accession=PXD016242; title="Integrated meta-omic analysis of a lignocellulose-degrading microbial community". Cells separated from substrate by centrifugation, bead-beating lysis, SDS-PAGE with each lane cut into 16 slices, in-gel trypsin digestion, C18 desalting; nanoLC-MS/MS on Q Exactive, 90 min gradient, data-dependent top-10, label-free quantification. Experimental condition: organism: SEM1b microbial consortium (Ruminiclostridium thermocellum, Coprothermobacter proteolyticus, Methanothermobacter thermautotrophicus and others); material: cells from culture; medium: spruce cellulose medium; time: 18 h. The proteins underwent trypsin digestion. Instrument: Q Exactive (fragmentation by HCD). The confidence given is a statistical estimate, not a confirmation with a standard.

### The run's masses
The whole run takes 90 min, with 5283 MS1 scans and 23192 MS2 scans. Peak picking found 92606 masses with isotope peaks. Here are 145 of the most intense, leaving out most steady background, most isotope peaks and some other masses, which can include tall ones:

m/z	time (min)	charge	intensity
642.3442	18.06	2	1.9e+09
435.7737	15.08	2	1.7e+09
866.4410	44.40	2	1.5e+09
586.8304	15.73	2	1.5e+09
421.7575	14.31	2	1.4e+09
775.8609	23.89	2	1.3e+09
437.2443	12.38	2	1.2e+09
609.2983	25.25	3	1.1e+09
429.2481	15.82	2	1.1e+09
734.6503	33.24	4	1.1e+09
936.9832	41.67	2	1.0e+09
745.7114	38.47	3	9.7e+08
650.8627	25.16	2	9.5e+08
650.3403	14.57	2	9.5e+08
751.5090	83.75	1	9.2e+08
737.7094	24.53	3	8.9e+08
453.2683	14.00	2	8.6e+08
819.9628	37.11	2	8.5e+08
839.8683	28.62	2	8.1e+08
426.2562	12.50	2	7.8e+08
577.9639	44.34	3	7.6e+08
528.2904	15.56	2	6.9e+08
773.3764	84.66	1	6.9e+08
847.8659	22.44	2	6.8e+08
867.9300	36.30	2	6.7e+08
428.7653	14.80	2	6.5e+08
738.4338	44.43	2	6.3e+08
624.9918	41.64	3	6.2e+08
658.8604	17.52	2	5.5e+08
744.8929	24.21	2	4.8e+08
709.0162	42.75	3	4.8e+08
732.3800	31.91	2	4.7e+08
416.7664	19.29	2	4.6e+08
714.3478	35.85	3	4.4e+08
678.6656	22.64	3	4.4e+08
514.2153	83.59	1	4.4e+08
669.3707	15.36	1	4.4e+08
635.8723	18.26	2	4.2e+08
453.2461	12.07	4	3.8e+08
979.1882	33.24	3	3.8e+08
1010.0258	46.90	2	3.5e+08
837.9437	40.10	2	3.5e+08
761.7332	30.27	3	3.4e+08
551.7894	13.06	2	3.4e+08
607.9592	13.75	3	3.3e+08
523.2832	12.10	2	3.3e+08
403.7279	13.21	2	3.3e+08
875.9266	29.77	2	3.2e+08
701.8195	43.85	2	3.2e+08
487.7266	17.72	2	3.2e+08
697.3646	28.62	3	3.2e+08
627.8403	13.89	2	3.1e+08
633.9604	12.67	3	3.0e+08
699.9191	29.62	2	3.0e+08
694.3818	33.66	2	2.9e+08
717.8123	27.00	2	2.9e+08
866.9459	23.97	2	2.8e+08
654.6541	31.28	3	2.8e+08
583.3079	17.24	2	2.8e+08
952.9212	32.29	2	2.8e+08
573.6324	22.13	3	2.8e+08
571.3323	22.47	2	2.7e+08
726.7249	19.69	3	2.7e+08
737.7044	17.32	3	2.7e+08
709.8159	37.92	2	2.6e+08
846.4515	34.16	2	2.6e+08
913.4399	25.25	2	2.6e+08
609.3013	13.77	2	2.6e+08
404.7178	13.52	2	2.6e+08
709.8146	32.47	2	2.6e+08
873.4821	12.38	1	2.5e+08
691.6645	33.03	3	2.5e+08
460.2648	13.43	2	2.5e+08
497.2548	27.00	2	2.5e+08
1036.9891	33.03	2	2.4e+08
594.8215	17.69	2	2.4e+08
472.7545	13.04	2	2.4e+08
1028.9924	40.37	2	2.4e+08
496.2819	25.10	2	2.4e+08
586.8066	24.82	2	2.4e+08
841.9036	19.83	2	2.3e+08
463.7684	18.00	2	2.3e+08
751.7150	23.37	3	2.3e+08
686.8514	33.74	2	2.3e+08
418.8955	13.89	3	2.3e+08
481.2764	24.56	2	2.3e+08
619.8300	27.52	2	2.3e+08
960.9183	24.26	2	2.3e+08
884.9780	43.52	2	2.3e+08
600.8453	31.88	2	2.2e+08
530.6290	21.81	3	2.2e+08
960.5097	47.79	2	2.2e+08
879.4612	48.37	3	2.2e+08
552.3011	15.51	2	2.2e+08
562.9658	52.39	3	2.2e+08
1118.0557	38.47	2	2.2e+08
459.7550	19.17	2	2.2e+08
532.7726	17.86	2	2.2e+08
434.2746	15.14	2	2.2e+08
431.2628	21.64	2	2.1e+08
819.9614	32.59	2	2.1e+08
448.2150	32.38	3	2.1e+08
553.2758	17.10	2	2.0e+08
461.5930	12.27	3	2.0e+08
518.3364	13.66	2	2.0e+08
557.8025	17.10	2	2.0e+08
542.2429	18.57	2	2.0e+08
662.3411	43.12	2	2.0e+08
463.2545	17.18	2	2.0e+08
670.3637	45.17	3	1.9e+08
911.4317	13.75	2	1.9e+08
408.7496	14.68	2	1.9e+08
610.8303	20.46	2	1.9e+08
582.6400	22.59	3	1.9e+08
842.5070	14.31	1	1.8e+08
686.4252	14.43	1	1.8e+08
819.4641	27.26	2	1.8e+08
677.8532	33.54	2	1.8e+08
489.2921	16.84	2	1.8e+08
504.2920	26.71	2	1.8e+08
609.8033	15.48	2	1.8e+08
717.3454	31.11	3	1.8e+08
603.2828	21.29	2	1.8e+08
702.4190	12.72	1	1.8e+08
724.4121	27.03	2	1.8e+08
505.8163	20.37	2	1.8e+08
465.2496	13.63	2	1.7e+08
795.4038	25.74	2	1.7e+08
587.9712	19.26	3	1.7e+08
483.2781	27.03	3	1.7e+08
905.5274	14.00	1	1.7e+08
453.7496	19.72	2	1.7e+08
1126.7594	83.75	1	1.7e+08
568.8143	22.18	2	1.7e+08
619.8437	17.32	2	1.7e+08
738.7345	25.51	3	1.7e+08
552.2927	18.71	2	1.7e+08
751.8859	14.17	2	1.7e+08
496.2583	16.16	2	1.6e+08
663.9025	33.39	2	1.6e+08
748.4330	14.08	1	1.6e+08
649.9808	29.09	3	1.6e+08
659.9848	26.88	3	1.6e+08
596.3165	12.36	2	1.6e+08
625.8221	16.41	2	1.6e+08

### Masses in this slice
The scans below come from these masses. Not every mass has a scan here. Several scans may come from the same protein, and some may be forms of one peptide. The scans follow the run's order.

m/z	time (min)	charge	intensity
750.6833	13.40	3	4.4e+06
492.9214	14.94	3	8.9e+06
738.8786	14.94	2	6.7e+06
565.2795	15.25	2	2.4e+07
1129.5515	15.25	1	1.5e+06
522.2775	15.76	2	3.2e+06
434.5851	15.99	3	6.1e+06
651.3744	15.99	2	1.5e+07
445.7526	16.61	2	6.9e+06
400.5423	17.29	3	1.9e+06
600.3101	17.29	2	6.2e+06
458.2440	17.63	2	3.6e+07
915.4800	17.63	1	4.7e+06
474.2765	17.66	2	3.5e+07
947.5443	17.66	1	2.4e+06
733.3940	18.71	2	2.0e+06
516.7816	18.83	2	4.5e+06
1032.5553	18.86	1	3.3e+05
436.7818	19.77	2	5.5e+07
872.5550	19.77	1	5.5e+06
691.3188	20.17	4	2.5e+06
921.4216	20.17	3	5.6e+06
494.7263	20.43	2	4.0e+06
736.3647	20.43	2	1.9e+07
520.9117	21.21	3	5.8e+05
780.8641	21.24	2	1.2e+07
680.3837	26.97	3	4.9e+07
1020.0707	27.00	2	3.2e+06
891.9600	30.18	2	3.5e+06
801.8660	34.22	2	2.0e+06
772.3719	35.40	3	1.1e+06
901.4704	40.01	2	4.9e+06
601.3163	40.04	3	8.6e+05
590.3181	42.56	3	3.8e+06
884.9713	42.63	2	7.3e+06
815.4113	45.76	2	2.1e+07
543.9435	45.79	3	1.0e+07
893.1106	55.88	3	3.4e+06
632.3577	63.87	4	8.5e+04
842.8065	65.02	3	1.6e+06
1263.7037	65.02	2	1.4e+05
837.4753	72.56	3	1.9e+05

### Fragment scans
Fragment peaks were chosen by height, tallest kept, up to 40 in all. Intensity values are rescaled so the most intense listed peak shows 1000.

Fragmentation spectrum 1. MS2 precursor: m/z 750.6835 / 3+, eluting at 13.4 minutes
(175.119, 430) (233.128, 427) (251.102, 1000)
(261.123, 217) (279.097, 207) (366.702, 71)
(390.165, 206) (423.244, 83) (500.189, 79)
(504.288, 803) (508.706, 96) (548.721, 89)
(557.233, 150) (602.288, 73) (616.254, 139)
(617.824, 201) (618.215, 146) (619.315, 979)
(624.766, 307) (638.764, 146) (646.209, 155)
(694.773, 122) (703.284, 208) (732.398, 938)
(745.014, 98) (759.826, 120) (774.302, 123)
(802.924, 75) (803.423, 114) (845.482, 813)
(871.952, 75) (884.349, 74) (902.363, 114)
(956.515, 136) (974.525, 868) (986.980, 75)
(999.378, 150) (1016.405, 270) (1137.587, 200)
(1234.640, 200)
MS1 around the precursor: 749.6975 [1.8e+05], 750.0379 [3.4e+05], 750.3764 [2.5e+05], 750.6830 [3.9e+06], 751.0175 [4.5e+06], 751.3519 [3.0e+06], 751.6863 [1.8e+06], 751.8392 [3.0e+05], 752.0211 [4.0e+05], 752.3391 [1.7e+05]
What each peak is:
175.119  y1
233.128  internal PY-CO
251.102  a2
261.123  internal PY
279.097  b2
366.702  y6^2
390.165  internal PYE
423.244  y7^2
500.189  b8-NH3^2
504.288  y4
508.706  b8^2
548.721  b9-NH3^2
557.233  b9^2
602.288  y5-NH3
617.824  y10^2
618.215  a5
619.315  y5
638.764  b10^2
646.209  b5
694.773  b11-NH3^2
703.284  b11^2
732.398  y6
745.014  p-NH3^3
759.826  b12^2
774.302  b6
802.924  y13^2
803.423  y13^2 iso1
845.482  y7
884.349  b7-H2O
902.363  b7
956.515  y8-H2O
974.525  y8
999.378  b8-NH3
1016.405  b8
1137.587  y9
1234.640  y10
Hits:
  DYDDHKQNPYELLDSNKR | firm

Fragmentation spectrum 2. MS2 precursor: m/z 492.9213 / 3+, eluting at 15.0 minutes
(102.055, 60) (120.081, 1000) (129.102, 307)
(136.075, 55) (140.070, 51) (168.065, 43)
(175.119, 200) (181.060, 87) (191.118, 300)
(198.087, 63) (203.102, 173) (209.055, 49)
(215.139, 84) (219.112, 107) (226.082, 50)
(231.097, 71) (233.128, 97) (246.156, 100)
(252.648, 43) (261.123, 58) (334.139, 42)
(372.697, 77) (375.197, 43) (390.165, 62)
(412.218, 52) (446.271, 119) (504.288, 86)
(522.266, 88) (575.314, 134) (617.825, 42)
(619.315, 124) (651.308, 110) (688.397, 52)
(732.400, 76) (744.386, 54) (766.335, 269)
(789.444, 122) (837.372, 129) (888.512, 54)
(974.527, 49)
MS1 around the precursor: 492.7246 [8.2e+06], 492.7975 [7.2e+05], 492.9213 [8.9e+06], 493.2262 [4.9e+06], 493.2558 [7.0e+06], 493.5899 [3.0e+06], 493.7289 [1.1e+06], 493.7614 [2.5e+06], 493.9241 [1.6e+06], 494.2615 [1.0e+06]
Against scan 1, this peptide measures about 773.29 Da lighter. Shared peaks include scan 1's y1, y4, y5, y6, y8 and y10^2.
What each peak is:
102.055  imm(E)
136.075  imm(Y)
175.119  y1
226.082  b2-NH3
252.648  y4^2
412.218  y10^3
504.288  y4
617.825  y10^2
619.315  y5
732.400  y6
974.527  y8
Hits:
  QNPYELLDSNKR | firm

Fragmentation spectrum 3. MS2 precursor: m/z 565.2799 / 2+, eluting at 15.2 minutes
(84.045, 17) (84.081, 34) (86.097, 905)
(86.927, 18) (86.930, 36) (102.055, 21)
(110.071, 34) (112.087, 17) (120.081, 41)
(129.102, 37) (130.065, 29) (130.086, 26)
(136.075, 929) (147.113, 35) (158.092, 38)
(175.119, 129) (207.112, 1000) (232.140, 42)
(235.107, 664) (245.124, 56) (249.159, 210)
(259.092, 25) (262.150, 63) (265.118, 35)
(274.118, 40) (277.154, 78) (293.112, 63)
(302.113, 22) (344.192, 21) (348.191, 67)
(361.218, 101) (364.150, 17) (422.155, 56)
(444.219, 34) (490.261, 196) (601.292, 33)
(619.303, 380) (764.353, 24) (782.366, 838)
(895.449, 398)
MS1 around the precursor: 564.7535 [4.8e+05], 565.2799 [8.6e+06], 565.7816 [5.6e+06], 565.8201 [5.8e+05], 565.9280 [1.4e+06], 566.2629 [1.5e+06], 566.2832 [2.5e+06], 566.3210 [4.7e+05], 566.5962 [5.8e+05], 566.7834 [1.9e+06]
What each peak is:
84.045  imm(E-H2O)
86.097  imm(L/I)
102.055  imm(E)
112.087  imm(R-NH3)
136.075  imm(Y)
158.092  y1-NH3
175.119  y1
207.112  a2
235.107  b2
245.124  y2-NH3
249.159  internal YI-CO
259.092  internal EE
262.150  y2
265.118  internal YE-CO
277.154  internal YI
293.112  internal YE
344.192  y3-NH3
348.191  b3
361.218  y3
422.155  internal YEE
490.261  y4
601.292  y5-H2O
619.303  y5
764.353  y6-H2O
782.366  y6
895.449  y7
Hits:
  AYIYEEVSR | firm

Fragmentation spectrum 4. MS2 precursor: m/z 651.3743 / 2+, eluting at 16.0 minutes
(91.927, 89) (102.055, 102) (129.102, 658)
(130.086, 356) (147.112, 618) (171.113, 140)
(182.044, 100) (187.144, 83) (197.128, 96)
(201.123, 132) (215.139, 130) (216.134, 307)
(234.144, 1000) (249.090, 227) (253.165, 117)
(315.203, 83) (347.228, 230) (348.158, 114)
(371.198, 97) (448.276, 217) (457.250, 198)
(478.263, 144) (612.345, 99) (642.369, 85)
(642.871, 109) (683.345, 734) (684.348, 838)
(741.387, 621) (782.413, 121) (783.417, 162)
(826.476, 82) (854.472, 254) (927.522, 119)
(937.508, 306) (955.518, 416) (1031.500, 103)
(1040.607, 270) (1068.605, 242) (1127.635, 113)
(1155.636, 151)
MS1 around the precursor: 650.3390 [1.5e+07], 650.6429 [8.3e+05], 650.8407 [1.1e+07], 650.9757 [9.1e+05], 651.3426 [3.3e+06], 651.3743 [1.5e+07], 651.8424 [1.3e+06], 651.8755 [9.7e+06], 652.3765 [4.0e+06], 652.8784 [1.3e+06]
What each peak is:
102.055  imm(E)
129.102  y1-H2O
130.086  y1-NH3
147.112  y1
187.144  internal IT-CO
197.128  internal IT-H2O
201.123  internal LS
215.139  internal IT
216.134  y2-H2O
234.144  y2
253.165  b2-NH3
347.228  y3
371.198  b6^2
448.276  y4
478.263  b8^2
612.345  b5
642.369  p-H2O^2
642.871  p-H2O^2 iso1
741.387  b6
826.476  a7
854.472  b7
927.522  a8
937.508  b8-H2O
955.518  b8
1040.607  a9
1068.605  b9
1127.635  a10
1155.636  b10
Hits:
  LRDNLEITLSK | firm

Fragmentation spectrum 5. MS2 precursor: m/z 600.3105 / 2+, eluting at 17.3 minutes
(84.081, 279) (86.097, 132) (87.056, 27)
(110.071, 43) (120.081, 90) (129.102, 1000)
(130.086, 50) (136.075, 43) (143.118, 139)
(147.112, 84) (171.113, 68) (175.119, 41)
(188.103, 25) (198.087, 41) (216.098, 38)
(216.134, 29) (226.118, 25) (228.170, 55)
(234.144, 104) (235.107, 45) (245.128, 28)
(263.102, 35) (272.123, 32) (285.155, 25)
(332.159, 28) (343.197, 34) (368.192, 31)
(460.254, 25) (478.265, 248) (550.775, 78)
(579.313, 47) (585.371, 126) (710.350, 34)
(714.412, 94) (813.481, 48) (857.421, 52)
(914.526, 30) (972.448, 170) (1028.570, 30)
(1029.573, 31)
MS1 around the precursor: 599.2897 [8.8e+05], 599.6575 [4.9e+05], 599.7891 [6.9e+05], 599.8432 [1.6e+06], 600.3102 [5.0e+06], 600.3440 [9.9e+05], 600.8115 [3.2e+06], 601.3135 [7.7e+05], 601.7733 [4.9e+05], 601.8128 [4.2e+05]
What each peak is:
84.081  imm(K-NH3)
120.081  imm(F)
129.102  y1-H2O
130.086  y1-NH3
147.112  y1
216.134  y2-H2O
228.170  b2
234.144  y2
332.159  internal PFS
343.197  b3
460.254  y4-H2O
478.265  y4
550.775  y9^2
579.313  y5
710.350  y6
857.421  y7
972.448  y8
Hits:
  VKDFMTPFSK | firm
Another precursor seems to contribute: AVNTVEPSLIR (2+, m/z 599.84): b2 171.113, y1 175.119, b3 285.155, y5 585.371, y6 714.412, y7 813.481, y8 914.526, y9 1028.570

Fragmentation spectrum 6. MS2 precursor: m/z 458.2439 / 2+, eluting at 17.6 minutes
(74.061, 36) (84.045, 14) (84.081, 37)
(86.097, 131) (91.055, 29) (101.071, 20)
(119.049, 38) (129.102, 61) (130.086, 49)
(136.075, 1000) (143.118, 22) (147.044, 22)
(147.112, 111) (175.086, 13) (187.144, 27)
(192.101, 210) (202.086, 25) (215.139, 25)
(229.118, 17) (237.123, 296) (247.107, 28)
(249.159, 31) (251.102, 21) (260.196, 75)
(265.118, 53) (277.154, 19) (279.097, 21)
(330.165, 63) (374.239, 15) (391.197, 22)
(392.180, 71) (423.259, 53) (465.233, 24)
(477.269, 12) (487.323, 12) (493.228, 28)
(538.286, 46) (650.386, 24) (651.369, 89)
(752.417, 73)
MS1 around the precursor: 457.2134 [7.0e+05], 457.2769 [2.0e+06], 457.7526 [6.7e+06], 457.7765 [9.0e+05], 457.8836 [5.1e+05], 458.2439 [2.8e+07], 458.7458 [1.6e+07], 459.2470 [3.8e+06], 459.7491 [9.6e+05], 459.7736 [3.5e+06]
What each peak is:
74.061  imm(T)
84.081  imm(K-NH3)
86.097  imm(L/I)
129.102  y1-H2O
130.086  y1-NH3
136.075  imm(Y)
147.112  y1
187.144  internal TL-CO
215.139  internal TL
229.118  internal LD
237.123  a2
247.107  b2-H2O
249.159  internal YI-CO
251.102  internal DY-CO
260.196  y2
265.118  b2
277.154  internal YI
279.097  internal DY
330.165  internal TLD
392.180  internal LDY
423.259  y3
465.233  a4
493.228  b4
538.286  y4
651.369  y5
752.417  y6
Hits:
  YTLDYIK | firm

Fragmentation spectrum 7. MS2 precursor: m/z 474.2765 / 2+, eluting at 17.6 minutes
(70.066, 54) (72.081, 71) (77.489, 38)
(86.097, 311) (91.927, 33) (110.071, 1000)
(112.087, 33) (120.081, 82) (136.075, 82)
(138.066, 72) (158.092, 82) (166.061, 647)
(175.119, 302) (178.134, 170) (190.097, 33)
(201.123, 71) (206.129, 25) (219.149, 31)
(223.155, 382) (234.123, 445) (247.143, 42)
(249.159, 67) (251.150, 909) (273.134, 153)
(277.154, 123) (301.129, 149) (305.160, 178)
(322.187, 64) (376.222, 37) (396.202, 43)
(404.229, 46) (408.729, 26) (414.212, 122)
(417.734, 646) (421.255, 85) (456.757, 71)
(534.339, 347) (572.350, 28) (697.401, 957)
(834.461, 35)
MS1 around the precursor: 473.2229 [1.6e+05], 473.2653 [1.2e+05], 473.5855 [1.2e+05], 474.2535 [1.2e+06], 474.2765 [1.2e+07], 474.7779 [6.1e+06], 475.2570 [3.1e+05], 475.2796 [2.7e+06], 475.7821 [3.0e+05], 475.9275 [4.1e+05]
What each peak is:
72.081  imm(V)
86.097  imm(L/I)
110.071  imm(H)
112.087  imm(R-NH3)
120.081  imm(F)
136.075  imm(Y)
158.092  y1-NH3
175.119  y1
219.149  internal VF-CO
223.155  a2
247.143  internal VF
249.159  internal YL-CO
251.150  b2
273.134  internal HY-CO
277.154  internal YL
301.129  internal HY
305.160  y2-NH3
322.187  y2
376.222  internal YLV
396.202  b3-H2O
404.229  y3-NH3
414.212  b3
417.734  y6^2
421.255  y3
534.339  y4
697.401  y5
834.461  y6
Hits:
  LHYLVFR | firm

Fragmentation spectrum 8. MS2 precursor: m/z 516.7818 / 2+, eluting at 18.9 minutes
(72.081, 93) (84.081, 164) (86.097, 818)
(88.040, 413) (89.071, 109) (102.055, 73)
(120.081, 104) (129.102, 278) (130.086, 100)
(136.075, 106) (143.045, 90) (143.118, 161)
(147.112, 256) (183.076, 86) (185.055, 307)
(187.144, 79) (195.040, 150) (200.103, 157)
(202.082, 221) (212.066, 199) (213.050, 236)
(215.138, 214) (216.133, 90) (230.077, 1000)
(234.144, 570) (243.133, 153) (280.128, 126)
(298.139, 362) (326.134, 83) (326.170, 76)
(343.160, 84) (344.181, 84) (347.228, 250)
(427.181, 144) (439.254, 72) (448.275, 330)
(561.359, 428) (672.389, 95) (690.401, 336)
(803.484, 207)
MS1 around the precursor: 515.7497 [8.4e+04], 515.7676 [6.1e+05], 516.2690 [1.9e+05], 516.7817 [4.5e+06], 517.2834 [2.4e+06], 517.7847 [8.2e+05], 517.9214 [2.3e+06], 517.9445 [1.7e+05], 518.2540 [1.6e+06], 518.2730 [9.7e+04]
Relative to scan 4, this peptide measures about 269.18 Da lighter. The peaks in common include scan 4's y1, y2, y3 and y4. Shifted by that mass: scan 4's b5 to 343.160 (b3 here).
What each peak is:
84.081  imm(K-NH3)
86.097  imm(L/I)
88.040  a1
102.055  imm(E)
129.102  y1-H2O
130.086  y1-NH3
147.112  y1
187.144  internal IT-CO
202.082  a2
212.066  b2-H2O
213.050  b2-NH3
215.138  internal IT
216.133  y2-H2O
230.077  b2
234.144  y2
243.133  internal LE
326.134  b3-NH3
326.170  internal EIT-H2O
343.160  b3
344.181  internal EIT
347.228  y3
448.275  y4
561.359  y5
672.389  y6-H2O
690.401  y6
803.484  y7
Hits:
  DNLEITLSK | firm

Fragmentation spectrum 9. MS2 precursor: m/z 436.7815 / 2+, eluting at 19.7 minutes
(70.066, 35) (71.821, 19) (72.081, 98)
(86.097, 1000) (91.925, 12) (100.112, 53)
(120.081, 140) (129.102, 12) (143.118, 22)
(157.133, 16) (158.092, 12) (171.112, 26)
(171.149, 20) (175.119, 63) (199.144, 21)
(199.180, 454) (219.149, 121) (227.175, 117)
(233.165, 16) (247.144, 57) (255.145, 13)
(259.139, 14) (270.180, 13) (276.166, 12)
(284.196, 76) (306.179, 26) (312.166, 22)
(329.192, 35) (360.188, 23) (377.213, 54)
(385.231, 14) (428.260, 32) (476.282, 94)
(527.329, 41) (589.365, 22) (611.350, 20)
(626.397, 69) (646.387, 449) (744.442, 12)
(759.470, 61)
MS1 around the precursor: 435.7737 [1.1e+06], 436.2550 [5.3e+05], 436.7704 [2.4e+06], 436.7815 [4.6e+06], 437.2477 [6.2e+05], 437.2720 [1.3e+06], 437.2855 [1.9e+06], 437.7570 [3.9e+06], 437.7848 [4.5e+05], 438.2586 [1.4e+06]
What each peak is:
72.081  imm(V)
86.097  imm(L/I)
143.118  internal LG-CO
158.092  y1-NH3
171.112  internal LG
175.119  y1
199.180  a2
227.175  b2
259.139  y2-NH3
270.180  internal GLV
276.166  y2
284.196  b3
360.188  y3-NH3
377.213  y3
476.282  y4
589.365  y5
646.387  y6
759.470  y7
Hits:
  LLGLVTTR | firm

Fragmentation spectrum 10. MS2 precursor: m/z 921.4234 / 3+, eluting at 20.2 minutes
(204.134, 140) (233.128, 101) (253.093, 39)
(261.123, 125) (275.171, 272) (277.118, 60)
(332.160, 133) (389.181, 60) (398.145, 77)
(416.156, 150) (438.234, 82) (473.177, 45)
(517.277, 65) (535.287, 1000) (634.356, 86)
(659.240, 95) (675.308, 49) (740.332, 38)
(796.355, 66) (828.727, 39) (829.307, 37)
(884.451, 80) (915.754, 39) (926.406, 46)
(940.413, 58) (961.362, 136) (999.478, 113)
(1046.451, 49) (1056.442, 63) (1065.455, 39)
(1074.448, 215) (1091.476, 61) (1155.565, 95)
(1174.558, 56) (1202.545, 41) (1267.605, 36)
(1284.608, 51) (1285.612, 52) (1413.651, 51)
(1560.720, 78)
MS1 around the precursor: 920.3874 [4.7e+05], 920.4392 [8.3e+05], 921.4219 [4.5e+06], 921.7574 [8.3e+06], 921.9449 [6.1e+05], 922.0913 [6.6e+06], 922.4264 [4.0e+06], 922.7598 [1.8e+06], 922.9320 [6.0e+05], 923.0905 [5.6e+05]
What each peak is:
204.134  y2
233.128  internal PY-CO
253.093  internal DH
261.123  internal PY
275.171  y3
277.118  internal FE
332.160  internal PYA
389.181  internal PYAG
398.145  b3-H2O
416.156  b3
438.234  y4
473.177  b4
535.287  y5
634.356  y6
659.240  b6
675.308  b12^2
828.727  y23^3
829.307  b8-H2O
884.451  y8
915.754  p-NH3^3
961.362  b9
999.478  y9
1046.451  a10
1056.442  b10-H2O
1074.448  b10
1155.565  y11
1202.545  b11
1284.608  y12
1285.612  y12 iso1
1413.651  y13
1560.720  y14
Hits:
  YDHGGESTNLKFEEGVDSYVPYAGK | firm

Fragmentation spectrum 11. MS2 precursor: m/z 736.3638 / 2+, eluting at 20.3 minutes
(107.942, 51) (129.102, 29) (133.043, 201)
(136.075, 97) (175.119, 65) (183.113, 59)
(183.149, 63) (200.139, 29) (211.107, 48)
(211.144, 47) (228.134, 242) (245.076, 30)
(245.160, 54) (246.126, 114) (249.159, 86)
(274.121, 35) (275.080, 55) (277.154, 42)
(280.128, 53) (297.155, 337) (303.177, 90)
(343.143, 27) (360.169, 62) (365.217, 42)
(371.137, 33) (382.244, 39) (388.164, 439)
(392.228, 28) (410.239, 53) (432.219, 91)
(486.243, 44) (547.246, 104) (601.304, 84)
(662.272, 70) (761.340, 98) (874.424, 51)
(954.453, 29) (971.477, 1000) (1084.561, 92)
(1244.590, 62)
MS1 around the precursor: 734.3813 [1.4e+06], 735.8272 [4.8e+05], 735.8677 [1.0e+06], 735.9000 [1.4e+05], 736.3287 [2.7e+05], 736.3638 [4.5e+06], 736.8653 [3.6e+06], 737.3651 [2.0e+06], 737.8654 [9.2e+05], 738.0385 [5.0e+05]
What each peak is:
133.043  imm(C(cam))
175.119  y1
183.149  internal LP-CO
200.139  a2
211.107  b2-NH3
211.144  internal LP
228.134  b2
245.076  internal DE
246.126  internal C(cam)L-CO
274.121  internal C(cam)L
275.080  internal NC(cam)
303.177  y2
360.169  a3
371.137  b3-NH3
388.164  b3
432.219  y3
486.243  y8^2
547.246  y4
662.272  y5
761.340  y6
874.424  y7
954.453  y8-NH3
971.477  y8
1084.561  y9
1244.590  y10
Hits:
  LNC(cam)LPIVDDEQR | firm

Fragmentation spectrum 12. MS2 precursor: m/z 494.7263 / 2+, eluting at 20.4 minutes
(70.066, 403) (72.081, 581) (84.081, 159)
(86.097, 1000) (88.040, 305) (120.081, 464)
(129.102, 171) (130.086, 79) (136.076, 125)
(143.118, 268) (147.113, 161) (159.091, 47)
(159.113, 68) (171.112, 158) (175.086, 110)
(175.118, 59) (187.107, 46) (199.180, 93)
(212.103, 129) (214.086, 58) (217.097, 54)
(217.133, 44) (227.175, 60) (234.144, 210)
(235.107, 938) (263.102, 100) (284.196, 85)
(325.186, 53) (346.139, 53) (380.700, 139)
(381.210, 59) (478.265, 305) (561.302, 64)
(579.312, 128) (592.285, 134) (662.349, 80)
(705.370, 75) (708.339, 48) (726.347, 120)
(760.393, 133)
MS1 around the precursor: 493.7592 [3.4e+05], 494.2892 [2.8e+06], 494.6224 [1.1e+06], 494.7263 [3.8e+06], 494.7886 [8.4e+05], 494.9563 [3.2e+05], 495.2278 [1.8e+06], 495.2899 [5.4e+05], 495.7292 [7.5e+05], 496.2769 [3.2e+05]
Against scan 5, this peptide measures about 211.17 Da lighter. The peaks in common include scan 5's y1, y2, y4 and y5.
What each peak is:
70.066  imm(P)
84.081  imm(K-NH3)
88.040  a1
120.081  imm(F)
129.102  y1-H2O
130.086  y1-NH3
147.113  y1
234.144  y2
235.107  a2
263.102  b2
346.139  b3-CH4SO
381.210  y3
478.265  y4
561.302  y5-H2O
579.312  y5
662.349  y6-CH4SO
708.339  y6-H2O
726.347  y6
Hits:
  DFM(ox)TPFSK | firm

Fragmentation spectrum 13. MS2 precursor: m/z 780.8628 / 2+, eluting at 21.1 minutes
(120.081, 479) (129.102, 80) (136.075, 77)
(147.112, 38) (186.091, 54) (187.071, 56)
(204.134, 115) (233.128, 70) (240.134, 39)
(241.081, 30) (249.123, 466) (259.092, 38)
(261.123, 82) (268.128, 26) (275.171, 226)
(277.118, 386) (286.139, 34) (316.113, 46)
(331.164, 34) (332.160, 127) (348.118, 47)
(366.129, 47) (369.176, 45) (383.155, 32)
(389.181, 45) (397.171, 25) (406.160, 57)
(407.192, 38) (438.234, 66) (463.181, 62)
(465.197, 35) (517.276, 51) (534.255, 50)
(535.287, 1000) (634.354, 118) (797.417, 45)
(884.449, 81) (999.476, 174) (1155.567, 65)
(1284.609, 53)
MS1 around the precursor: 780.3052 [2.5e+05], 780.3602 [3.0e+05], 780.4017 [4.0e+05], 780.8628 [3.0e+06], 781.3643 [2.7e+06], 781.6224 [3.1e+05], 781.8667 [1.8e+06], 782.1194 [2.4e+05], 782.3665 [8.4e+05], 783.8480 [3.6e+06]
Against scan 10, this peptide measures about 1201.54 Da lighter. The peaks in common include that scan's y3, y4, y5, y6, y8, y9, y11 and y12.
What each peak is:
120.081  imm(F)
129.102  y1-H2O
136.075  imm(Y)
147.112  y1
187.071  internal EG
204.134  y2
233.128  internal PY-CO
241.081  internal EE-H2O
249.123  a2
259.092  internal EE
261.123  internal PY
268.128  internal EGV-H2O
275.171  y3
277.118  b2
286.139  internal EGV
316.113  internal EEG
332.160  internal PYA
348.118  internal DSY-H2O
366.129  internal DSY
389.181  internal PYAG
406.160  b3
438.234  y4
463.181  b4
465.197  internal VDSY
535.287  y5
634.354  y6
797.417  y7
884.449  y8
999.476  y9
1155.567  y11
1284.609  y12
Hits:
  FEEGVDSYVPYAGK | firm

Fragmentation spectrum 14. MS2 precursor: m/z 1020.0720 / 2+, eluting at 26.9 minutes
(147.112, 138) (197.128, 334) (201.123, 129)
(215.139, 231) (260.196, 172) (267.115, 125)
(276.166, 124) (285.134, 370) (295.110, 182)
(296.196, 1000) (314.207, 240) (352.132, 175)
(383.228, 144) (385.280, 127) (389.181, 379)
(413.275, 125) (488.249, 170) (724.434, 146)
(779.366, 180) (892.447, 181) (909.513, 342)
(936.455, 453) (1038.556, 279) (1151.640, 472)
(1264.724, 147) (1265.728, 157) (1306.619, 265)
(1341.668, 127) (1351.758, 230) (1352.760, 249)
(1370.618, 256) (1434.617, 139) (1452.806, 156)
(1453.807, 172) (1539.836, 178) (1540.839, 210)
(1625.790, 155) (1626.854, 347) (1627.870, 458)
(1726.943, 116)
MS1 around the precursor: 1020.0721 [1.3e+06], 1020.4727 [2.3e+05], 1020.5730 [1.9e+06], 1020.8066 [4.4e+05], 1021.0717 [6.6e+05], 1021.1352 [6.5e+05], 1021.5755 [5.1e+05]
What each peak is:
147.112  y1
197.128  b2-H2O
201.123  internal TV
215.139  b2
260.196  y2
296.196  b3-H2O
314.207  b3
385.280  a4
413.275  b4
724.434  y6
909.513  y9
1038.556  y10
1151.640  y11
1264.724  y12
1265.728  y12 iso1
1351.758  y13
1352.760  y13 iso1
1452.806  y14
1453.807  y14 iso1
1539.836  y15
1540.839  y15 iso1
1626.854  y16
1627.870  y16 iso1
Hits:
  LTVVSSTSIIEGGAHDVILK | firm

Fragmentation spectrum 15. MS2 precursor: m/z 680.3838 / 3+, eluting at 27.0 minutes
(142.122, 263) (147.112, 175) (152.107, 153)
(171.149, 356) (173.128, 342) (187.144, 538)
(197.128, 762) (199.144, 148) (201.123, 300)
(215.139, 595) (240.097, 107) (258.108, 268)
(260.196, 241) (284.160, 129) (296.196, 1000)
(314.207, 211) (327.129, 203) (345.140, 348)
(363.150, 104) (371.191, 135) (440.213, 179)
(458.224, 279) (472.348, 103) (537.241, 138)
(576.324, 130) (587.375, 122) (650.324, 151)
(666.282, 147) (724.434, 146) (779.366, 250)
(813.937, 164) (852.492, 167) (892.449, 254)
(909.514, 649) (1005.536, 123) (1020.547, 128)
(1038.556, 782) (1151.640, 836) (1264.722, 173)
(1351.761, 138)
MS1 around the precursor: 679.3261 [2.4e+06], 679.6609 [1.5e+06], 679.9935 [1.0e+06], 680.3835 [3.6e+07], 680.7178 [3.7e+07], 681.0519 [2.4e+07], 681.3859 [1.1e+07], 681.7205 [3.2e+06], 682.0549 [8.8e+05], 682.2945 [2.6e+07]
Same neutral mass as scan 14, in a different charge state and at about the same time. Shared peaks include scan 14's y1, y2, y6, y9, y10, y11, y12 and y13.
What each peak is:
147.112  y1
171.149  internal VV-CO
173.128  internal TV-CO
187.144  y3^2
197.128  b2-H2O
199.144  internal VV
201.123  internal TV
215.139  b2
260.196  y2
296.196  b3-H2O
314.207  b3
363.150  internal SSTS
472.348  y4
576.324  y11^2
587.375  y5
724.434  y6
813.937  y16^2
852.492  y8
909.514  y9
1020.547  y10-H2O
1038.556  y10
1151.640  y11
1264.722  y12
1351.761  y13
Hits:
  LTVVSSTSIIEGGAHDVILK | firm

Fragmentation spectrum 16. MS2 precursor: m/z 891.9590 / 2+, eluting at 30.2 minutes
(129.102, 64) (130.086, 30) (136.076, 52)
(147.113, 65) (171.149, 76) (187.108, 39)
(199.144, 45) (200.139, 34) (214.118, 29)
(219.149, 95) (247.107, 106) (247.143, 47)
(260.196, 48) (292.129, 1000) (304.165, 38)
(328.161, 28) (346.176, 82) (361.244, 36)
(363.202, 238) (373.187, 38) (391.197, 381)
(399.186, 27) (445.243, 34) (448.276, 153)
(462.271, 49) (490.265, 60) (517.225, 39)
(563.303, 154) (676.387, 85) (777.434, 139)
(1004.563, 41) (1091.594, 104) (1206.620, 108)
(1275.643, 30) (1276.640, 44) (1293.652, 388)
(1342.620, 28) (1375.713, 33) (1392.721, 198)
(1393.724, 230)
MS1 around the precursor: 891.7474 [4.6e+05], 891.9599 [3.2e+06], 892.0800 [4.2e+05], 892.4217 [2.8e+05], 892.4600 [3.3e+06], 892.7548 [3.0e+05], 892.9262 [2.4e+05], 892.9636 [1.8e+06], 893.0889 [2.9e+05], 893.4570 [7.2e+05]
What each peak is:
129.102  y1-H2O
130.086  y1-NH3
147.113  y1
171.149  internal VV-CO
187.108  internal VS
199.144  internal VV
219.149  internal FV-CO
247.143  internal FV
260.196  y2
292.129  b3
304.165  internal GFV
361.244  y3
363.202  a4
373.187  b4-H2O
391.197  b4
448.276  y4
462.271  a5
490.265  b5
563.303  y5
676.387  y6
777.434  y7
1004.563  y9
1091.594  y10
1206.620  y11
1275.643  y12-H2O
1276.640  y12-H2O iso1
1293.652  y12
1392.721  y13
1393.724  y13 iso1
Hits:
  SGFVVSDSNLTIDSTLK | firm

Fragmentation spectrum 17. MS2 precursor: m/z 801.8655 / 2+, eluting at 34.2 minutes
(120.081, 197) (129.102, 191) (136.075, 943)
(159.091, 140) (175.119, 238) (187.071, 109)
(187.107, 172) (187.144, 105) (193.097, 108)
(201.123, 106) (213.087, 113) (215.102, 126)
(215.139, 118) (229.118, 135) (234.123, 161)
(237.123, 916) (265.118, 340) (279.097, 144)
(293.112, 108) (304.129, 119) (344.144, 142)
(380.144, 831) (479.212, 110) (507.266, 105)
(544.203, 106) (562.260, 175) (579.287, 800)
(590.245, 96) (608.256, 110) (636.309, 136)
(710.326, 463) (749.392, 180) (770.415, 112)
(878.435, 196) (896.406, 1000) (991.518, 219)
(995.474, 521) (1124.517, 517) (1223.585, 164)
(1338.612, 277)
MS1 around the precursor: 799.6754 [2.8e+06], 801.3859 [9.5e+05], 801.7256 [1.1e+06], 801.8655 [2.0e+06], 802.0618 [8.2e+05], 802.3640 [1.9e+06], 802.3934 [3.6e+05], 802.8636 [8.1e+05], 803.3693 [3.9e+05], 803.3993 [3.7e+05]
What each peak is:
136.075  imm(Y)
159.091  imm(W)
175.119  y1
187.107  internal DV-CO
201.123  internal VE-CO
215.102  internal DV
229.118  internal VE
237.123  a2
265.118  b2
279.097  internal YD
344.144  internal DVE
380.144  b3
479.212  b4
562.260  y5-NH3
579.287  y5
590.245  b5-H2O
608.256  b5
710.326  y6
896.406  y7
995.474  y8
1124.517  y9
1223.585  y10
1338.612  y11
Hits:
  TYDVEVWMPSYGR | fair

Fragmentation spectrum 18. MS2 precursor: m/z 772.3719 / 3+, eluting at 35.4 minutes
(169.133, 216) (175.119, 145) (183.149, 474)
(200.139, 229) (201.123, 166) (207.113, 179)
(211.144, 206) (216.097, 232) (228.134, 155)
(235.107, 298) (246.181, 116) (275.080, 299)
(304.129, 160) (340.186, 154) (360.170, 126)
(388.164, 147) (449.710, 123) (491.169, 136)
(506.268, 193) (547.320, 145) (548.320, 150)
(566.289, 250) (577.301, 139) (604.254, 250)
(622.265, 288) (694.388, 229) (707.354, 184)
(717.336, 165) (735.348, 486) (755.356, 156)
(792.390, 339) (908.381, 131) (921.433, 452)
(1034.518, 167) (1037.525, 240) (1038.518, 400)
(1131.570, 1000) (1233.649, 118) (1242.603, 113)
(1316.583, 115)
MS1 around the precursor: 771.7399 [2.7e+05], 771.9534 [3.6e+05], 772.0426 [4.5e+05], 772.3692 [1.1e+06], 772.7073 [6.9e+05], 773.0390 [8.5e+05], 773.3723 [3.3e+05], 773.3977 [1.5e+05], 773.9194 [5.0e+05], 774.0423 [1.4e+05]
What each peak is:
183.149  internal PI-CO
201.123  internal LS
207.113  internal SF-CO
211.144  internal PI
216.097  internal SQ
228.134  internal GGL
235.107  internal SF
246.181  y2
275.080  b3
340.186  internal PIE
360.170  a4
388.164  b4
506.268  y4
566.289  y10^2
577.301  y5
604.254  b6-H2O
622.265  b6
707.354  a7
717.336  b7-H2O
735.348  b7
792.390  y7
921.433  y8
1034.518  y9
1131.570  y10
1242.603  y11-NH3
Hits:
  C(cam)GGLSFIYASQPIESQAEMVK | firm

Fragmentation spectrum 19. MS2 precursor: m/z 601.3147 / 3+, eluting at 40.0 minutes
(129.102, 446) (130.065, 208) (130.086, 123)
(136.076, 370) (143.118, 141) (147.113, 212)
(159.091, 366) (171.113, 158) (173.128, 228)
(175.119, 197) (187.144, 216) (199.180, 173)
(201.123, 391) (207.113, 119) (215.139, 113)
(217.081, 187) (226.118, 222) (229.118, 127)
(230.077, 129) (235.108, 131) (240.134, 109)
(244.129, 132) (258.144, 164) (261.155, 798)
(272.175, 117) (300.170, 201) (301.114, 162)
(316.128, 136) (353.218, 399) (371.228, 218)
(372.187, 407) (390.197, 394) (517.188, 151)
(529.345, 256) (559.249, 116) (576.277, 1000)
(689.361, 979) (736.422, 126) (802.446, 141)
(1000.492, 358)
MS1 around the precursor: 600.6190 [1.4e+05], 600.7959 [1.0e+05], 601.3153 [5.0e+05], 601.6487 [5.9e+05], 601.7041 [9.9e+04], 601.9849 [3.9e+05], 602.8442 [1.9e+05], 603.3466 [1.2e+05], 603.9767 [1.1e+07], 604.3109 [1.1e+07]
What each peak is:
129.102  y1-H2O
130.086  y1-NH3
143.118  a2
147.113  y1
159.091  imm(W)
171.113  b2
173.128  internal IS-CO
201.123  internal IS
217.081  internal SE
229.118  internal DI
230.077  internal ND
240.134  internal GIS-H2O
244.129  y2-NH3
258.144  internal GIS
261.155  y2
272.175  internal IW-CO
300.170  internal IW
301.114  internal AND
316.128  internal WE
353.218  b4-H2O
371.228  b4
372.187  y3-H2O
390.197  y3
559.249  y4-NH3
576.277  y4
689.361  y5
802.446  y6
1000.492  b10
Hits:
  LGISLSEANDIIWENK | good

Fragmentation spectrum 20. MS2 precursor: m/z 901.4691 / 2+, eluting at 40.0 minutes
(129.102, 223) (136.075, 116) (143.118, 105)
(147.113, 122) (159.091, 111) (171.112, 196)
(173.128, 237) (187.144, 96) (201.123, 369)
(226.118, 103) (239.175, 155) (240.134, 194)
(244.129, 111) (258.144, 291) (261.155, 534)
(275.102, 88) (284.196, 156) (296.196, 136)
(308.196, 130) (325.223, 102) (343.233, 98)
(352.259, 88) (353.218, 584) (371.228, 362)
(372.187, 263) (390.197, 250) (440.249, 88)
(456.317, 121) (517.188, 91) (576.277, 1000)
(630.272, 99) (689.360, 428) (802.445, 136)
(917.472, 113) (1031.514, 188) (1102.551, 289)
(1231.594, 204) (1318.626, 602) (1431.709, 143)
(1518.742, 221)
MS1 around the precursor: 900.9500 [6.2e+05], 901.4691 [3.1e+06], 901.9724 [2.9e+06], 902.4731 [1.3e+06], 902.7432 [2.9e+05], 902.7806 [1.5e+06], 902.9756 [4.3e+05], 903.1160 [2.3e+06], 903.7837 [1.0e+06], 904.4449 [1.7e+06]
Same neutral mass as scan 19, at another charge and at about the same time. The peaks in common include that scan's b2, b4, y1, y2, y3, y4, y5 and y6.
What each peak is:
129.102  y1-H2O
143.118  a2
147.113  y1
159.091  imm(W)
171.112  b2
173.128  internal IS-CO
201.123  internal IS
240.134  internal GIS-H2O
244.129  y2-NH3
258.144  internal GIS
261.155  y2
284.196  b3
343.233  a4
353.218  b4-H2O
371.228  b4
372.187  y3-H2O
390.197  y3
576.277  y4
689.360  y5
802.445  y6
917.472  y7
1031.514  y8
1102.551  y9
1231.594  y10
1318.626  y11
1431.709  y12
1518.742  y13
Hits:
  LGISLSEANDIIWENK | firm

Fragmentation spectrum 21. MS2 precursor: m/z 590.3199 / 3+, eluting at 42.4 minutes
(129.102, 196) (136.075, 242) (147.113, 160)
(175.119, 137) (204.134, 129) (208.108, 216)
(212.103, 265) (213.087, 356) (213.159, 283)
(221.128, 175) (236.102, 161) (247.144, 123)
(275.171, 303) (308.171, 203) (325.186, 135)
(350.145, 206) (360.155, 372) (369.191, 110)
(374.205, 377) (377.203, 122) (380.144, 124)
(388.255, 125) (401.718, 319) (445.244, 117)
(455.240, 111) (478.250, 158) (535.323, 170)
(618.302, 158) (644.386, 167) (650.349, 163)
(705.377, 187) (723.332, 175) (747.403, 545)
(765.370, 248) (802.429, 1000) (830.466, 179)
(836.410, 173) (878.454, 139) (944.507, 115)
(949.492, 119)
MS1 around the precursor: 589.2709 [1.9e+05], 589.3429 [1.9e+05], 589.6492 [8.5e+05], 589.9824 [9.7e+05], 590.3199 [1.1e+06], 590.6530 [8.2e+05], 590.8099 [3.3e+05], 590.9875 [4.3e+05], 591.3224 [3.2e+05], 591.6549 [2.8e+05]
What each peak is:
129.102  y1-H2O
136.075  imm(Y)
147.113  y1
221.128  a2
325.186  internal IPN
377.203  y3
380.144  internal SEY
401.718  y7^2
478.250  y4
705.377  y6
723.332  b6-H2O
802.429  y7
836.410  b7-H2O
949.492  b8-H2O
Hits:
  TFSEYLLIPNLTTEK | good

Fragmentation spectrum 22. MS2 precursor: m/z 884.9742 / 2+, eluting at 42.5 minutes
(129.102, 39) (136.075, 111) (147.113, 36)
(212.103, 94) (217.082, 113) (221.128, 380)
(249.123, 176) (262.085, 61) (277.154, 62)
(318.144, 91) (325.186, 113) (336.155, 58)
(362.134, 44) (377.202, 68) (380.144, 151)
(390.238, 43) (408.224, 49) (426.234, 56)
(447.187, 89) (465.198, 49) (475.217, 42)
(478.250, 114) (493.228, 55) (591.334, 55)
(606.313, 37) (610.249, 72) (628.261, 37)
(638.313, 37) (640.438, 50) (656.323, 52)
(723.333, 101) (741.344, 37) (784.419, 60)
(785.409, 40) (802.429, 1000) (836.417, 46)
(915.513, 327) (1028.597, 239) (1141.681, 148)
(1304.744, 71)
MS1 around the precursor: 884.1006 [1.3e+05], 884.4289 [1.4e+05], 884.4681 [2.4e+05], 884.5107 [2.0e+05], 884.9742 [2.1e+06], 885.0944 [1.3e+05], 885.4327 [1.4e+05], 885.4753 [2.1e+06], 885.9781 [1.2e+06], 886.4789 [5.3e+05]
The same neutral mass as scan 21, at another charge and at about the same time. The peaks in common include that scan's y1, y3, y4 and y7.
What each peak is:
129.102  y1-H2O
136.075  imm(Y)
147.113  y1
212.103  internal PN
217.082  internal SE
221.128  a2
249.123  b2
277.154  internal YL
318.144  b3-H2O
325.186  internal IPN
336.155  b3
362.134  internal SEY-H2O
377.202  y3
380.144  internal SEY
390.238  internal YLL
426.234  internal PNLT
447.187  b4-H2O
465.198  b4
478.250  y4
493.228  internal SEYL
591.334  y5
610.249  b5-H2O
628.261  b5
656.323  internal PNLTTE
723.333  b6-H2O
741.344  b6
784.419  y7-H2O
785.409  y7-NH3
802.429  y7
836.417  b7-H2O
915.513  y8
1028.597  y9
1141.681  y10
1304.744  y11
Hits:
  TFSEYLLIPNLTTEK | firm

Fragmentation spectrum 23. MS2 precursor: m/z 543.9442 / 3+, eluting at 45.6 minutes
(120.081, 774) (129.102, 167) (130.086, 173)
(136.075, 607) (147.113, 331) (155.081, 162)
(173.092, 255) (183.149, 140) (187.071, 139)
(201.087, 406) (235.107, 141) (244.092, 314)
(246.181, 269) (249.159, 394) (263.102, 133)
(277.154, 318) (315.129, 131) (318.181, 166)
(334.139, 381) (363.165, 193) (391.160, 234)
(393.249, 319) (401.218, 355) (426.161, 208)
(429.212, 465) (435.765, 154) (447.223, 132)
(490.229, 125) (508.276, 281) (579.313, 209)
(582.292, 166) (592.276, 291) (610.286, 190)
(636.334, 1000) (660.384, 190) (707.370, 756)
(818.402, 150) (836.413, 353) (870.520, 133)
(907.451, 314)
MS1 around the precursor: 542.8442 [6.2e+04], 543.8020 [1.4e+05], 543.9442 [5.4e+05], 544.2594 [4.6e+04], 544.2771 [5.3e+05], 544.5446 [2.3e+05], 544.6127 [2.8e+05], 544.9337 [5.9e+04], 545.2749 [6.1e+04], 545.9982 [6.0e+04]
What each peak is:
120.081  imm(F)
129.102  y1-H2O
130.086  y1-NH3
136.075  imm(Y)
147.113  y1
173.092  internal AE-CO
187.071  b2
201.087  internal AE
235.107  internal DF-CO
244.092  internal GAD
246.181  y2
249.159  internal LY-CO
263.102  internal DF
277.154  internal LY
315.129  internal AGAD
318.181  internal GFL
334.139  b3
391.160  internal GADF
393.249  y3
429.212  b4-H2O
447.223  b4
508.276  y4
579.313  y5
582.292  a5
592.276  b5-H2O
610.286  b5
636.334  y6
707.370  y7
818.402  y8-H2O
836.413  y8
907.451  y9
Hits:
  EGFLYLAEAGADFVK | firm

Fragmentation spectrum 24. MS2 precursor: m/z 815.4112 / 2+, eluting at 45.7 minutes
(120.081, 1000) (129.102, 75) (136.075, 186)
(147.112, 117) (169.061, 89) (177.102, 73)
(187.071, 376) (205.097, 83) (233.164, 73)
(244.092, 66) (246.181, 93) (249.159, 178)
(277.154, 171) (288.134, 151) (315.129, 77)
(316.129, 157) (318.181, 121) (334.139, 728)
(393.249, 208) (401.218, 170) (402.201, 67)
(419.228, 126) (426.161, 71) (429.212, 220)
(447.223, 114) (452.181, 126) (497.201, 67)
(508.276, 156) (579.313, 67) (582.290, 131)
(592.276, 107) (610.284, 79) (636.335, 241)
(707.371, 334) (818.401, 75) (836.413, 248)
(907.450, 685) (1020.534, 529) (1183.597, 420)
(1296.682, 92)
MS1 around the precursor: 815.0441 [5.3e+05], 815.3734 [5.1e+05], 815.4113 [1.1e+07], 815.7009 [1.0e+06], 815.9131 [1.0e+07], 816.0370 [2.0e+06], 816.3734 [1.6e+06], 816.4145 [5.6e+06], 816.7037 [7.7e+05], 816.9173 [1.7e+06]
The same neutral mass as scan 23, in a different charge state and at about the same time. Recurring here: that scan's y2, y3, y4, y5, y6, y7, y8 and y9.
What each peak is:
120.081  imm(F)
129.102  y1-H2O
136.075  imm(Y)
147.112  y1
169.061  b2-H2O
177.102  internal GF-CO
187.071  b2
205.097  internal GF
244.092  internal GAD
246.181  y2
249.159  internal LY-CO
277.154  internal LY
315.129  internal AGAD
316.129  b3-H2O
318.181  internal GFL
334.139  b3
393.249  y3
419.228  a4
429.212  b4-H2O
447.223  b4
508.276  y4
579.313  y5
582.290  a5
592.276  b5-H2O
610.284  b5
636.335  y6
707.371  y7
818.401  y8-H2O
836.413  y8
907.450  y9
1020.534  y10
1183.597  y11
1296.682  y12
Hits:
  EGFLYLAEAGADFVK | firm

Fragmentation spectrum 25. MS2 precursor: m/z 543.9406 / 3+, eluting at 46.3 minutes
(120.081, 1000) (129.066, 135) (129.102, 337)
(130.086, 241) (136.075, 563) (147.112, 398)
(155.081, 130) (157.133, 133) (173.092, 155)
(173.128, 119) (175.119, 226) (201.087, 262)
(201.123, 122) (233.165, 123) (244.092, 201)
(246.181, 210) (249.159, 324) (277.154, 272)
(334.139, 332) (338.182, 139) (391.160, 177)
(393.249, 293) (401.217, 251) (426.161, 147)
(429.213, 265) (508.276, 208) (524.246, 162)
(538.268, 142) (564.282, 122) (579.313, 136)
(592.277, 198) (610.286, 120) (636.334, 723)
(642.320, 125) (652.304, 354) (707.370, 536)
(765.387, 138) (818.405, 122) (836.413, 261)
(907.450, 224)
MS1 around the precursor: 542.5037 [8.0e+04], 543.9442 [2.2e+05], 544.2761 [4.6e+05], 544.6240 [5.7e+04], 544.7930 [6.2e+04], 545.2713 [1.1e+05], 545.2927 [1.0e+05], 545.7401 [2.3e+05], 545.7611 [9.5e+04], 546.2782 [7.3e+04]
The same neutral mass as scan 24, at another charge. Recurring here: that scan's y2, y3, y4, y5, y6, y7, y8 and y9.
What each peak is:
120.081  imm(F)
129.066  internal AG
129.102  y1-H2O
130.086  y1-NH3
136.075  imm(Y)
147.112  y1
173.092  internal AE-CO
201.087  internal AE
244.092  internal GAD
246.181  y2
249.159  internal LY-CO
277.154  internal LY
334.139  b3
391.160  internal GADF
393.249  y3
429.213  b4-H2O
508.276  y4
538.268  p-NH3^3
579.313  y5
592.277  b5-H2O
610.286  b5
636.334  y6
707.370  y7
818.405  y8-H2O
836.413  y8
907.450  y9
Hits:
  EGFLYLAEAGADFVK | good

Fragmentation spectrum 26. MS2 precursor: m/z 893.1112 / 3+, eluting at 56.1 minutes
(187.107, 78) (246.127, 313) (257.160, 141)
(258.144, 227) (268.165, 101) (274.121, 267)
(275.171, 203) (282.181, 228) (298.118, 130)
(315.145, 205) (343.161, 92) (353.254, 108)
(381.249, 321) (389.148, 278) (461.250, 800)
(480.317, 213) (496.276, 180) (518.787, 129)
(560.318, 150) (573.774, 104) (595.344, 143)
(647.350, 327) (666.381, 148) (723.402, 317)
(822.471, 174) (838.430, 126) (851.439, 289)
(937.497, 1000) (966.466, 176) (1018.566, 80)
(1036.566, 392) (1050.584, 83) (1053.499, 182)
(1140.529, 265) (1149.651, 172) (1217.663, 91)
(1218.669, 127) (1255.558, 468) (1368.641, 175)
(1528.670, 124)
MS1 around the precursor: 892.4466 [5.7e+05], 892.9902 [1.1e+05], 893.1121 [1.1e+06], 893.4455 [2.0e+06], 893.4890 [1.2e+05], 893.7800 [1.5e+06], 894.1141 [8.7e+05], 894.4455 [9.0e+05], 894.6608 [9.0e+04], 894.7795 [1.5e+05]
What each peak is:
187.107  internal SV
246.127  internal LC(cam)-CO
257.160  y2-H2O
258.144  y2-NH3
268.165  b3
274.121  internal LC(cam)
275.171  y2
282.181  internal PAL
315.145  internal WQ
343.161  internal VDAG
353.254  a4
381.249  b4
389.148  internal C(cam)ID
461.250  y3
480.317  b5
496.276  internal PALVD
560.318  y4
595.344  b6
647.350  y5
666.381  b7
723.402  b8
822.471  b9
851.439  y7
937.497  b10
966.466  y8
1036.566  b11
1053.499  y9
1140.529  y10
1149.651  b12
1255.558  y11
1368.641  y12
1528.670  y13
Hits:
  VPALVDAGVDVLC(cam)IDSSDGFSVWQK | good

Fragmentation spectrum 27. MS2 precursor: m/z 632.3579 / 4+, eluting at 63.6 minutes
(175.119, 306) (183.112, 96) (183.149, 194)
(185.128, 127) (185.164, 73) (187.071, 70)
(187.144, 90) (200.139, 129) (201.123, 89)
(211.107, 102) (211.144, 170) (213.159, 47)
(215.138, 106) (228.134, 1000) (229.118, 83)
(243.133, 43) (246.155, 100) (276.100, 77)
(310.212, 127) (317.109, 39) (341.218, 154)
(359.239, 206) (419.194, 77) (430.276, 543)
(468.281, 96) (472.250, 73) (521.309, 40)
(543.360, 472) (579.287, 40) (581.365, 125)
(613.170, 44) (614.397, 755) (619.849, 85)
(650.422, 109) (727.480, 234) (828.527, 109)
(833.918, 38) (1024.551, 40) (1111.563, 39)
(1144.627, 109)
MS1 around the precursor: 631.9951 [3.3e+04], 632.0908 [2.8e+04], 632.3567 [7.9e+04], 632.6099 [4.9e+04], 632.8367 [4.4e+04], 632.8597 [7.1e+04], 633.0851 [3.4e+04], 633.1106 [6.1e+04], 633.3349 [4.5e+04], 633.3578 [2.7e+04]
What each peak is:
175.119  y1
183.149  internal IP-CO
185.128  internal AI
185.164  internal IV-CO
187.144  internal TL-CO
200.139  a2
211.107  b2-NH3
211.144  internal IP
213.159  internal IV
215.138  internal TL
228.134  b2
246.155  y2
276.100  internal M(ox)Q
310.212  internal PIV
317.109  internal SND
341.218  b3
359.239  y3
419.194  internal SAIM(ox)
430.276  y4
468.281  internal PIVSA
543.360  y5
581.365  internal PIVSAI
614.397  y6
650.422  b6
727.480  y7
828.527  y8
1144.627  y11
Hits:
  LNIPIVSAIM(ox)QSVSNDTLAIALAR | good

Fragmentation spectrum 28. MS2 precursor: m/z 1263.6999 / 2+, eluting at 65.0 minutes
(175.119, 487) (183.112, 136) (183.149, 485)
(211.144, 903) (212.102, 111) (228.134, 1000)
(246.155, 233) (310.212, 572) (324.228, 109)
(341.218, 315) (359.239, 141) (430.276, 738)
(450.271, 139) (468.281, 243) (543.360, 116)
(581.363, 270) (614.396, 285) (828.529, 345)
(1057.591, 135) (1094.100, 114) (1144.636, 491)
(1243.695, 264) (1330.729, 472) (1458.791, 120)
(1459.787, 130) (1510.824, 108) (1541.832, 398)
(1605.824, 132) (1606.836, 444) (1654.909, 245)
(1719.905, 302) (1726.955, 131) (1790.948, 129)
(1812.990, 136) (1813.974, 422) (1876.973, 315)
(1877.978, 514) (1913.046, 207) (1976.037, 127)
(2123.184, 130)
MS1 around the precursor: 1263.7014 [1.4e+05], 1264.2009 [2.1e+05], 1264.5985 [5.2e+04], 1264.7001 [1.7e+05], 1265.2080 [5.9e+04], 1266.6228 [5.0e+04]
Same neutral mass as scan 27, at another charge. The peaks in common include scan 27's y1, y2, y3, y4, y5, y6, y8 and y11.
What each peak is:
175.119  y1
183.149  internal IP-CO
211.144  internal IP
228.134  b2
246.155  y2
310.212  internal PIV
324.228  internal IPI
341.218  b3
359.239  y3
430.276  y4
468.281  internal PIVSA
543.360  y5
581.363  internal PIVSAI
614.396  y6
828.529  y8
1057.591  y10
1144.636  y11
1243.695  y12
1330.729  y13
1458.791  y14
1459.787  y14 iso1
1541.832  y15-CH4SO
1605.824  y15
1654.909  y16-CH4SO
1876.973  y18
1877.978  y18 iso1
1976.037  y19
Hits:
  LNIPIVSAIM(ox)QSVSNDTLAIALAR | firm

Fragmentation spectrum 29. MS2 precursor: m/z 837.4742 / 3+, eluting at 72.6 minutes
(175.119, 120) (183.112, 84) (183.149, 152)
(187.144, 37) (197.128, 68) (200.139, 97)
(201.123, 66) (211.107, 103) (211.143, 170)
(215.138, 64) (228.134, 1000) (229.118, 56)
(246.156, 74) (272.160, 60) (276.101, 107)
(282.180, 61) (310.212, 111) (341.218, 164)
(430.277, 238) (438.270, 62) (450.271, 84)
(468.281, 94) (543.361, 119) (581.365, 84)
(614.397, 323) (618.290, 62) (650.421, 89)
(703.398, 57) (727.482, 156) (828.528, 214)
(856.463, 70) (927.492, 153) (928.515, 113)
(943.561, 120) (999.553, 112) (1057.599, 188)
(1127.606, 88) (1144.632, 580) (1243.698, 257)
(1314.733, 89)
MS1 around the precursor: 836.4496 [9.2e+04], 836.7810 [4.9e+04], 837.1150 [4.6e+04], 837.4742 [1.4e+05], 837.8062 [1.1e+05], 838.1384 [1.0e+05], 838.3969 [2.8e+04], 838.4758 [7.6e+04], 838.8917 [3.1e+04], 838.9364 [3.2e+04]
Relative to scan 28, this peptide measures about 15.98 Da lighter. Recurring here: scan 28's y2, y4, y5, y6, y8, y10, y11 and y12.
What each peak is:
175.119  y1
183.149  internal IP-CO
187.144  internal TL-CO
197.128  internal TL-H2O
200.139  a2
211.107  b2-NH3
211.143  internal IP
215.138  internal TL
228.134  b2
246.156  y2
272.160  internal SAI
310.212  internal PIV
341.218  b3
430.277  y4
438.270  b4
468.281  internal PIVSA
543.361  y5
581.365  internal PIVSAI
614.397  y6
650.421  b6
727.482  y7
828.528  y8
943.561  y9
1057.599  y10
1127.606  y11-NH3
1144.632  y11
1243.698  y12
Hits:
  LNIPIVSAIMQSVSNDTLAIALAR | firm

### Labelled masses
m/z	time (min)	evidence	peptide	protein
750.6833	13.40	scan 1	DYDDHKQNPYELLDSNKR	IMP dehydrogenase (A3DD87)
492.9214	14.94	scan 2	QNPYELLDSNKR	IMP dehydrogenase (A3DD87)
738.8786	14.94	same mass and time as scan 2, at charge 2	QNPYELLDSNKR	IMP dehydrogenase (A3DD87)
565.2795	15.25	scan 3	AYIYEEVSR	IMP dehydrogenase (A3DD87)
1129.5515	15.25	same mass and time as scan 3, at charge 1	AYIYEEVSR	IMP dehydrogenase (A3DD87)
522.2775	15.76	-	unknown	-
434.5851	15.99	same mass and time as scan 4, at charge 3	LRDNLEITLSK	IMP dehydrogenase (A3DD87)
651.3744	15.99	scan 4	LRDNLEITLSK	IMP dehydrogenase (A3DD87)
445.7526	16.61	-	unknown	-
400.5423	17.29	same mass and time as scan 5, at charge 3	VKDFMTPFSK	IMP dehydrogenase (A3DD87)
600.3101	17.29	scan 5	VKDFMTPFSK	IMP dehydrogenase (A3DD87)
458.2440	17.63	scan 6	YTLDYIK	IMP dehydrogenase (A3DD87)
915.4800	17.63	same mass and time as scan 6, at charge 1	YTLDYIK	IMP dehydrogenase (A3DD87)
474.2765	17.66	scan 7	LHYLVFR	IMP dehydrogenase (A3DD87)
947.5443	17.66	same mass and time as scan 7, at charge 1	LHYLVFR	IMP dehydrogenase (A3DD87)
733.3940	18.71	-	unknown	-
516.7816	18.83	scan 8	DNLEITLSK	IMP dehydrogenase (A3DD87)
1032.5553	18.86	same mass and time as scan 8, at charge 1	DNLEITLSK	IMP dehydrogenase (A3DD87)
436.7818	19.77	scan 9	LLGLVTTR	IMP dehydrogenase (A3DD87)
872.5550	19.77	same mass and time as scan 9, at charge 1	LLGLVTTR	IMP dehydrogenase (A3DD87)
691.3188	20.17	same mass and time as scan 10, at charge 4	YDHGGESTNLKFEEGVDSYVPYAGK	IMP dehydrogenase (A3DD87)
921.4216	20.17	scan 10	YDHGGESTNLKFEEGVDSYVPYAGK	IMP dehydrogenase (A3DD87)
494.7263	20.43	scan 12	DFM(ox)TPFSK	IMP dehydrogenase (A3DD87)
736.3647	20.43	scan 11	LNC(cam)LPIVDDEQR	IMP dehydrogenase (A3DD87)
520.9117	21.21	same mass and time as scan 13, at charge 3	FEEGVDSYVPYAGK	IMP dehydrogenase (A3DD87)
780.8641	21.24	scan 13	FEEGVDSYVPYAGK	IMP dehydrogenase (A3DD87)
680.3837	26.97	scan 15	LTVVSSTSIIEGGAHDVILK	IMP dehydrogenase (A3DD87)
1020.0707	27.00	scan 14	LTVVSSTSIIEGGAHDVILK	IMP dehydrogenase (A3DD87)
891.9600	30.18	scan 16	SGFVVSDSNLTIDSTLK	IMP dehydrogenase (A3DD87)
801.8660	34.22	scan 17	TYDVEVWMPSYGR (uncertain)	-
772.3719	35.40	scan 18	C(cam)GGLSFIYASQPIESQAEMVK	IMP dehydrogenase (A3DD87)
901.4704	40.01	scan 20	LGISLSEANDIIWENK	IMP dehydrogenase (A3DD87)
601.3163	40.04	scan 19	LGISLSEANDIIWENK	IMP dehydrogenase (A3DD87)
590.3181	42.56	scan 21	TFSEYLLIPNLTTEK	IMP dehydrogenase (A3DD87)
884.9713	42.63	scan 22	TFSEYLLIPNLTTEK	IMP dehydrogenase (A3DD87)
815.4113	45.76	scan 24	EGFLYLAEAGADFVK	IMP dehydrogenase (A3DD87)
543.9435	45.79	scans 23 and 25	EGFLYLAEAGADFVK	IMP dehydrogenase (A3DD87)
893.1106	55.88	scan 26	VPALVDAGVDVLC(cam)IDSSDGFSVWQK	IMP dehydrogenase (A3DD87)
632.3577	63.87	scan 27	LNIPIVSAIM(ox)QSVSNDTLAIALAR	IMP dehydrogenase (A3DD87)
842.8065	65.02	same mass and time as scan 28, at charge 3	LNIPIVSAIM(ox)QSVSNDTLAIALAR	IMP dehydrogenase (A3DD87)
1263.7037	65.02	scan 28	LNIPIVSAIM(ox)QSVSNDTLAIALAR	IMP dehydrogenase (A3DD87)
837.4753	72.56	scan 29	LNIPIVSAIMQSVSNDTLAIALAR	IMP dehydrogenase (A3DD87)

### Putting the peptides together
- Scans 1, 2, 3, 4, 5, 6, 7, 8, 9, 10, 11, 12, 13, 14, 15, 16, 18, 19, 20, 21, 22, 23, 24, 25, 26, 27, 28 and 29: 21 peptides of IMP dehydrogenase (Cthe_0681, A3DD87, Acetivibrio thermocellus). These scans cover residues 2-25, 50-94, 101-117, 143-150, 163-172, 178-212, 214-231, 247-278, 294-308, 417-452 and 474-493 of its 497 residues.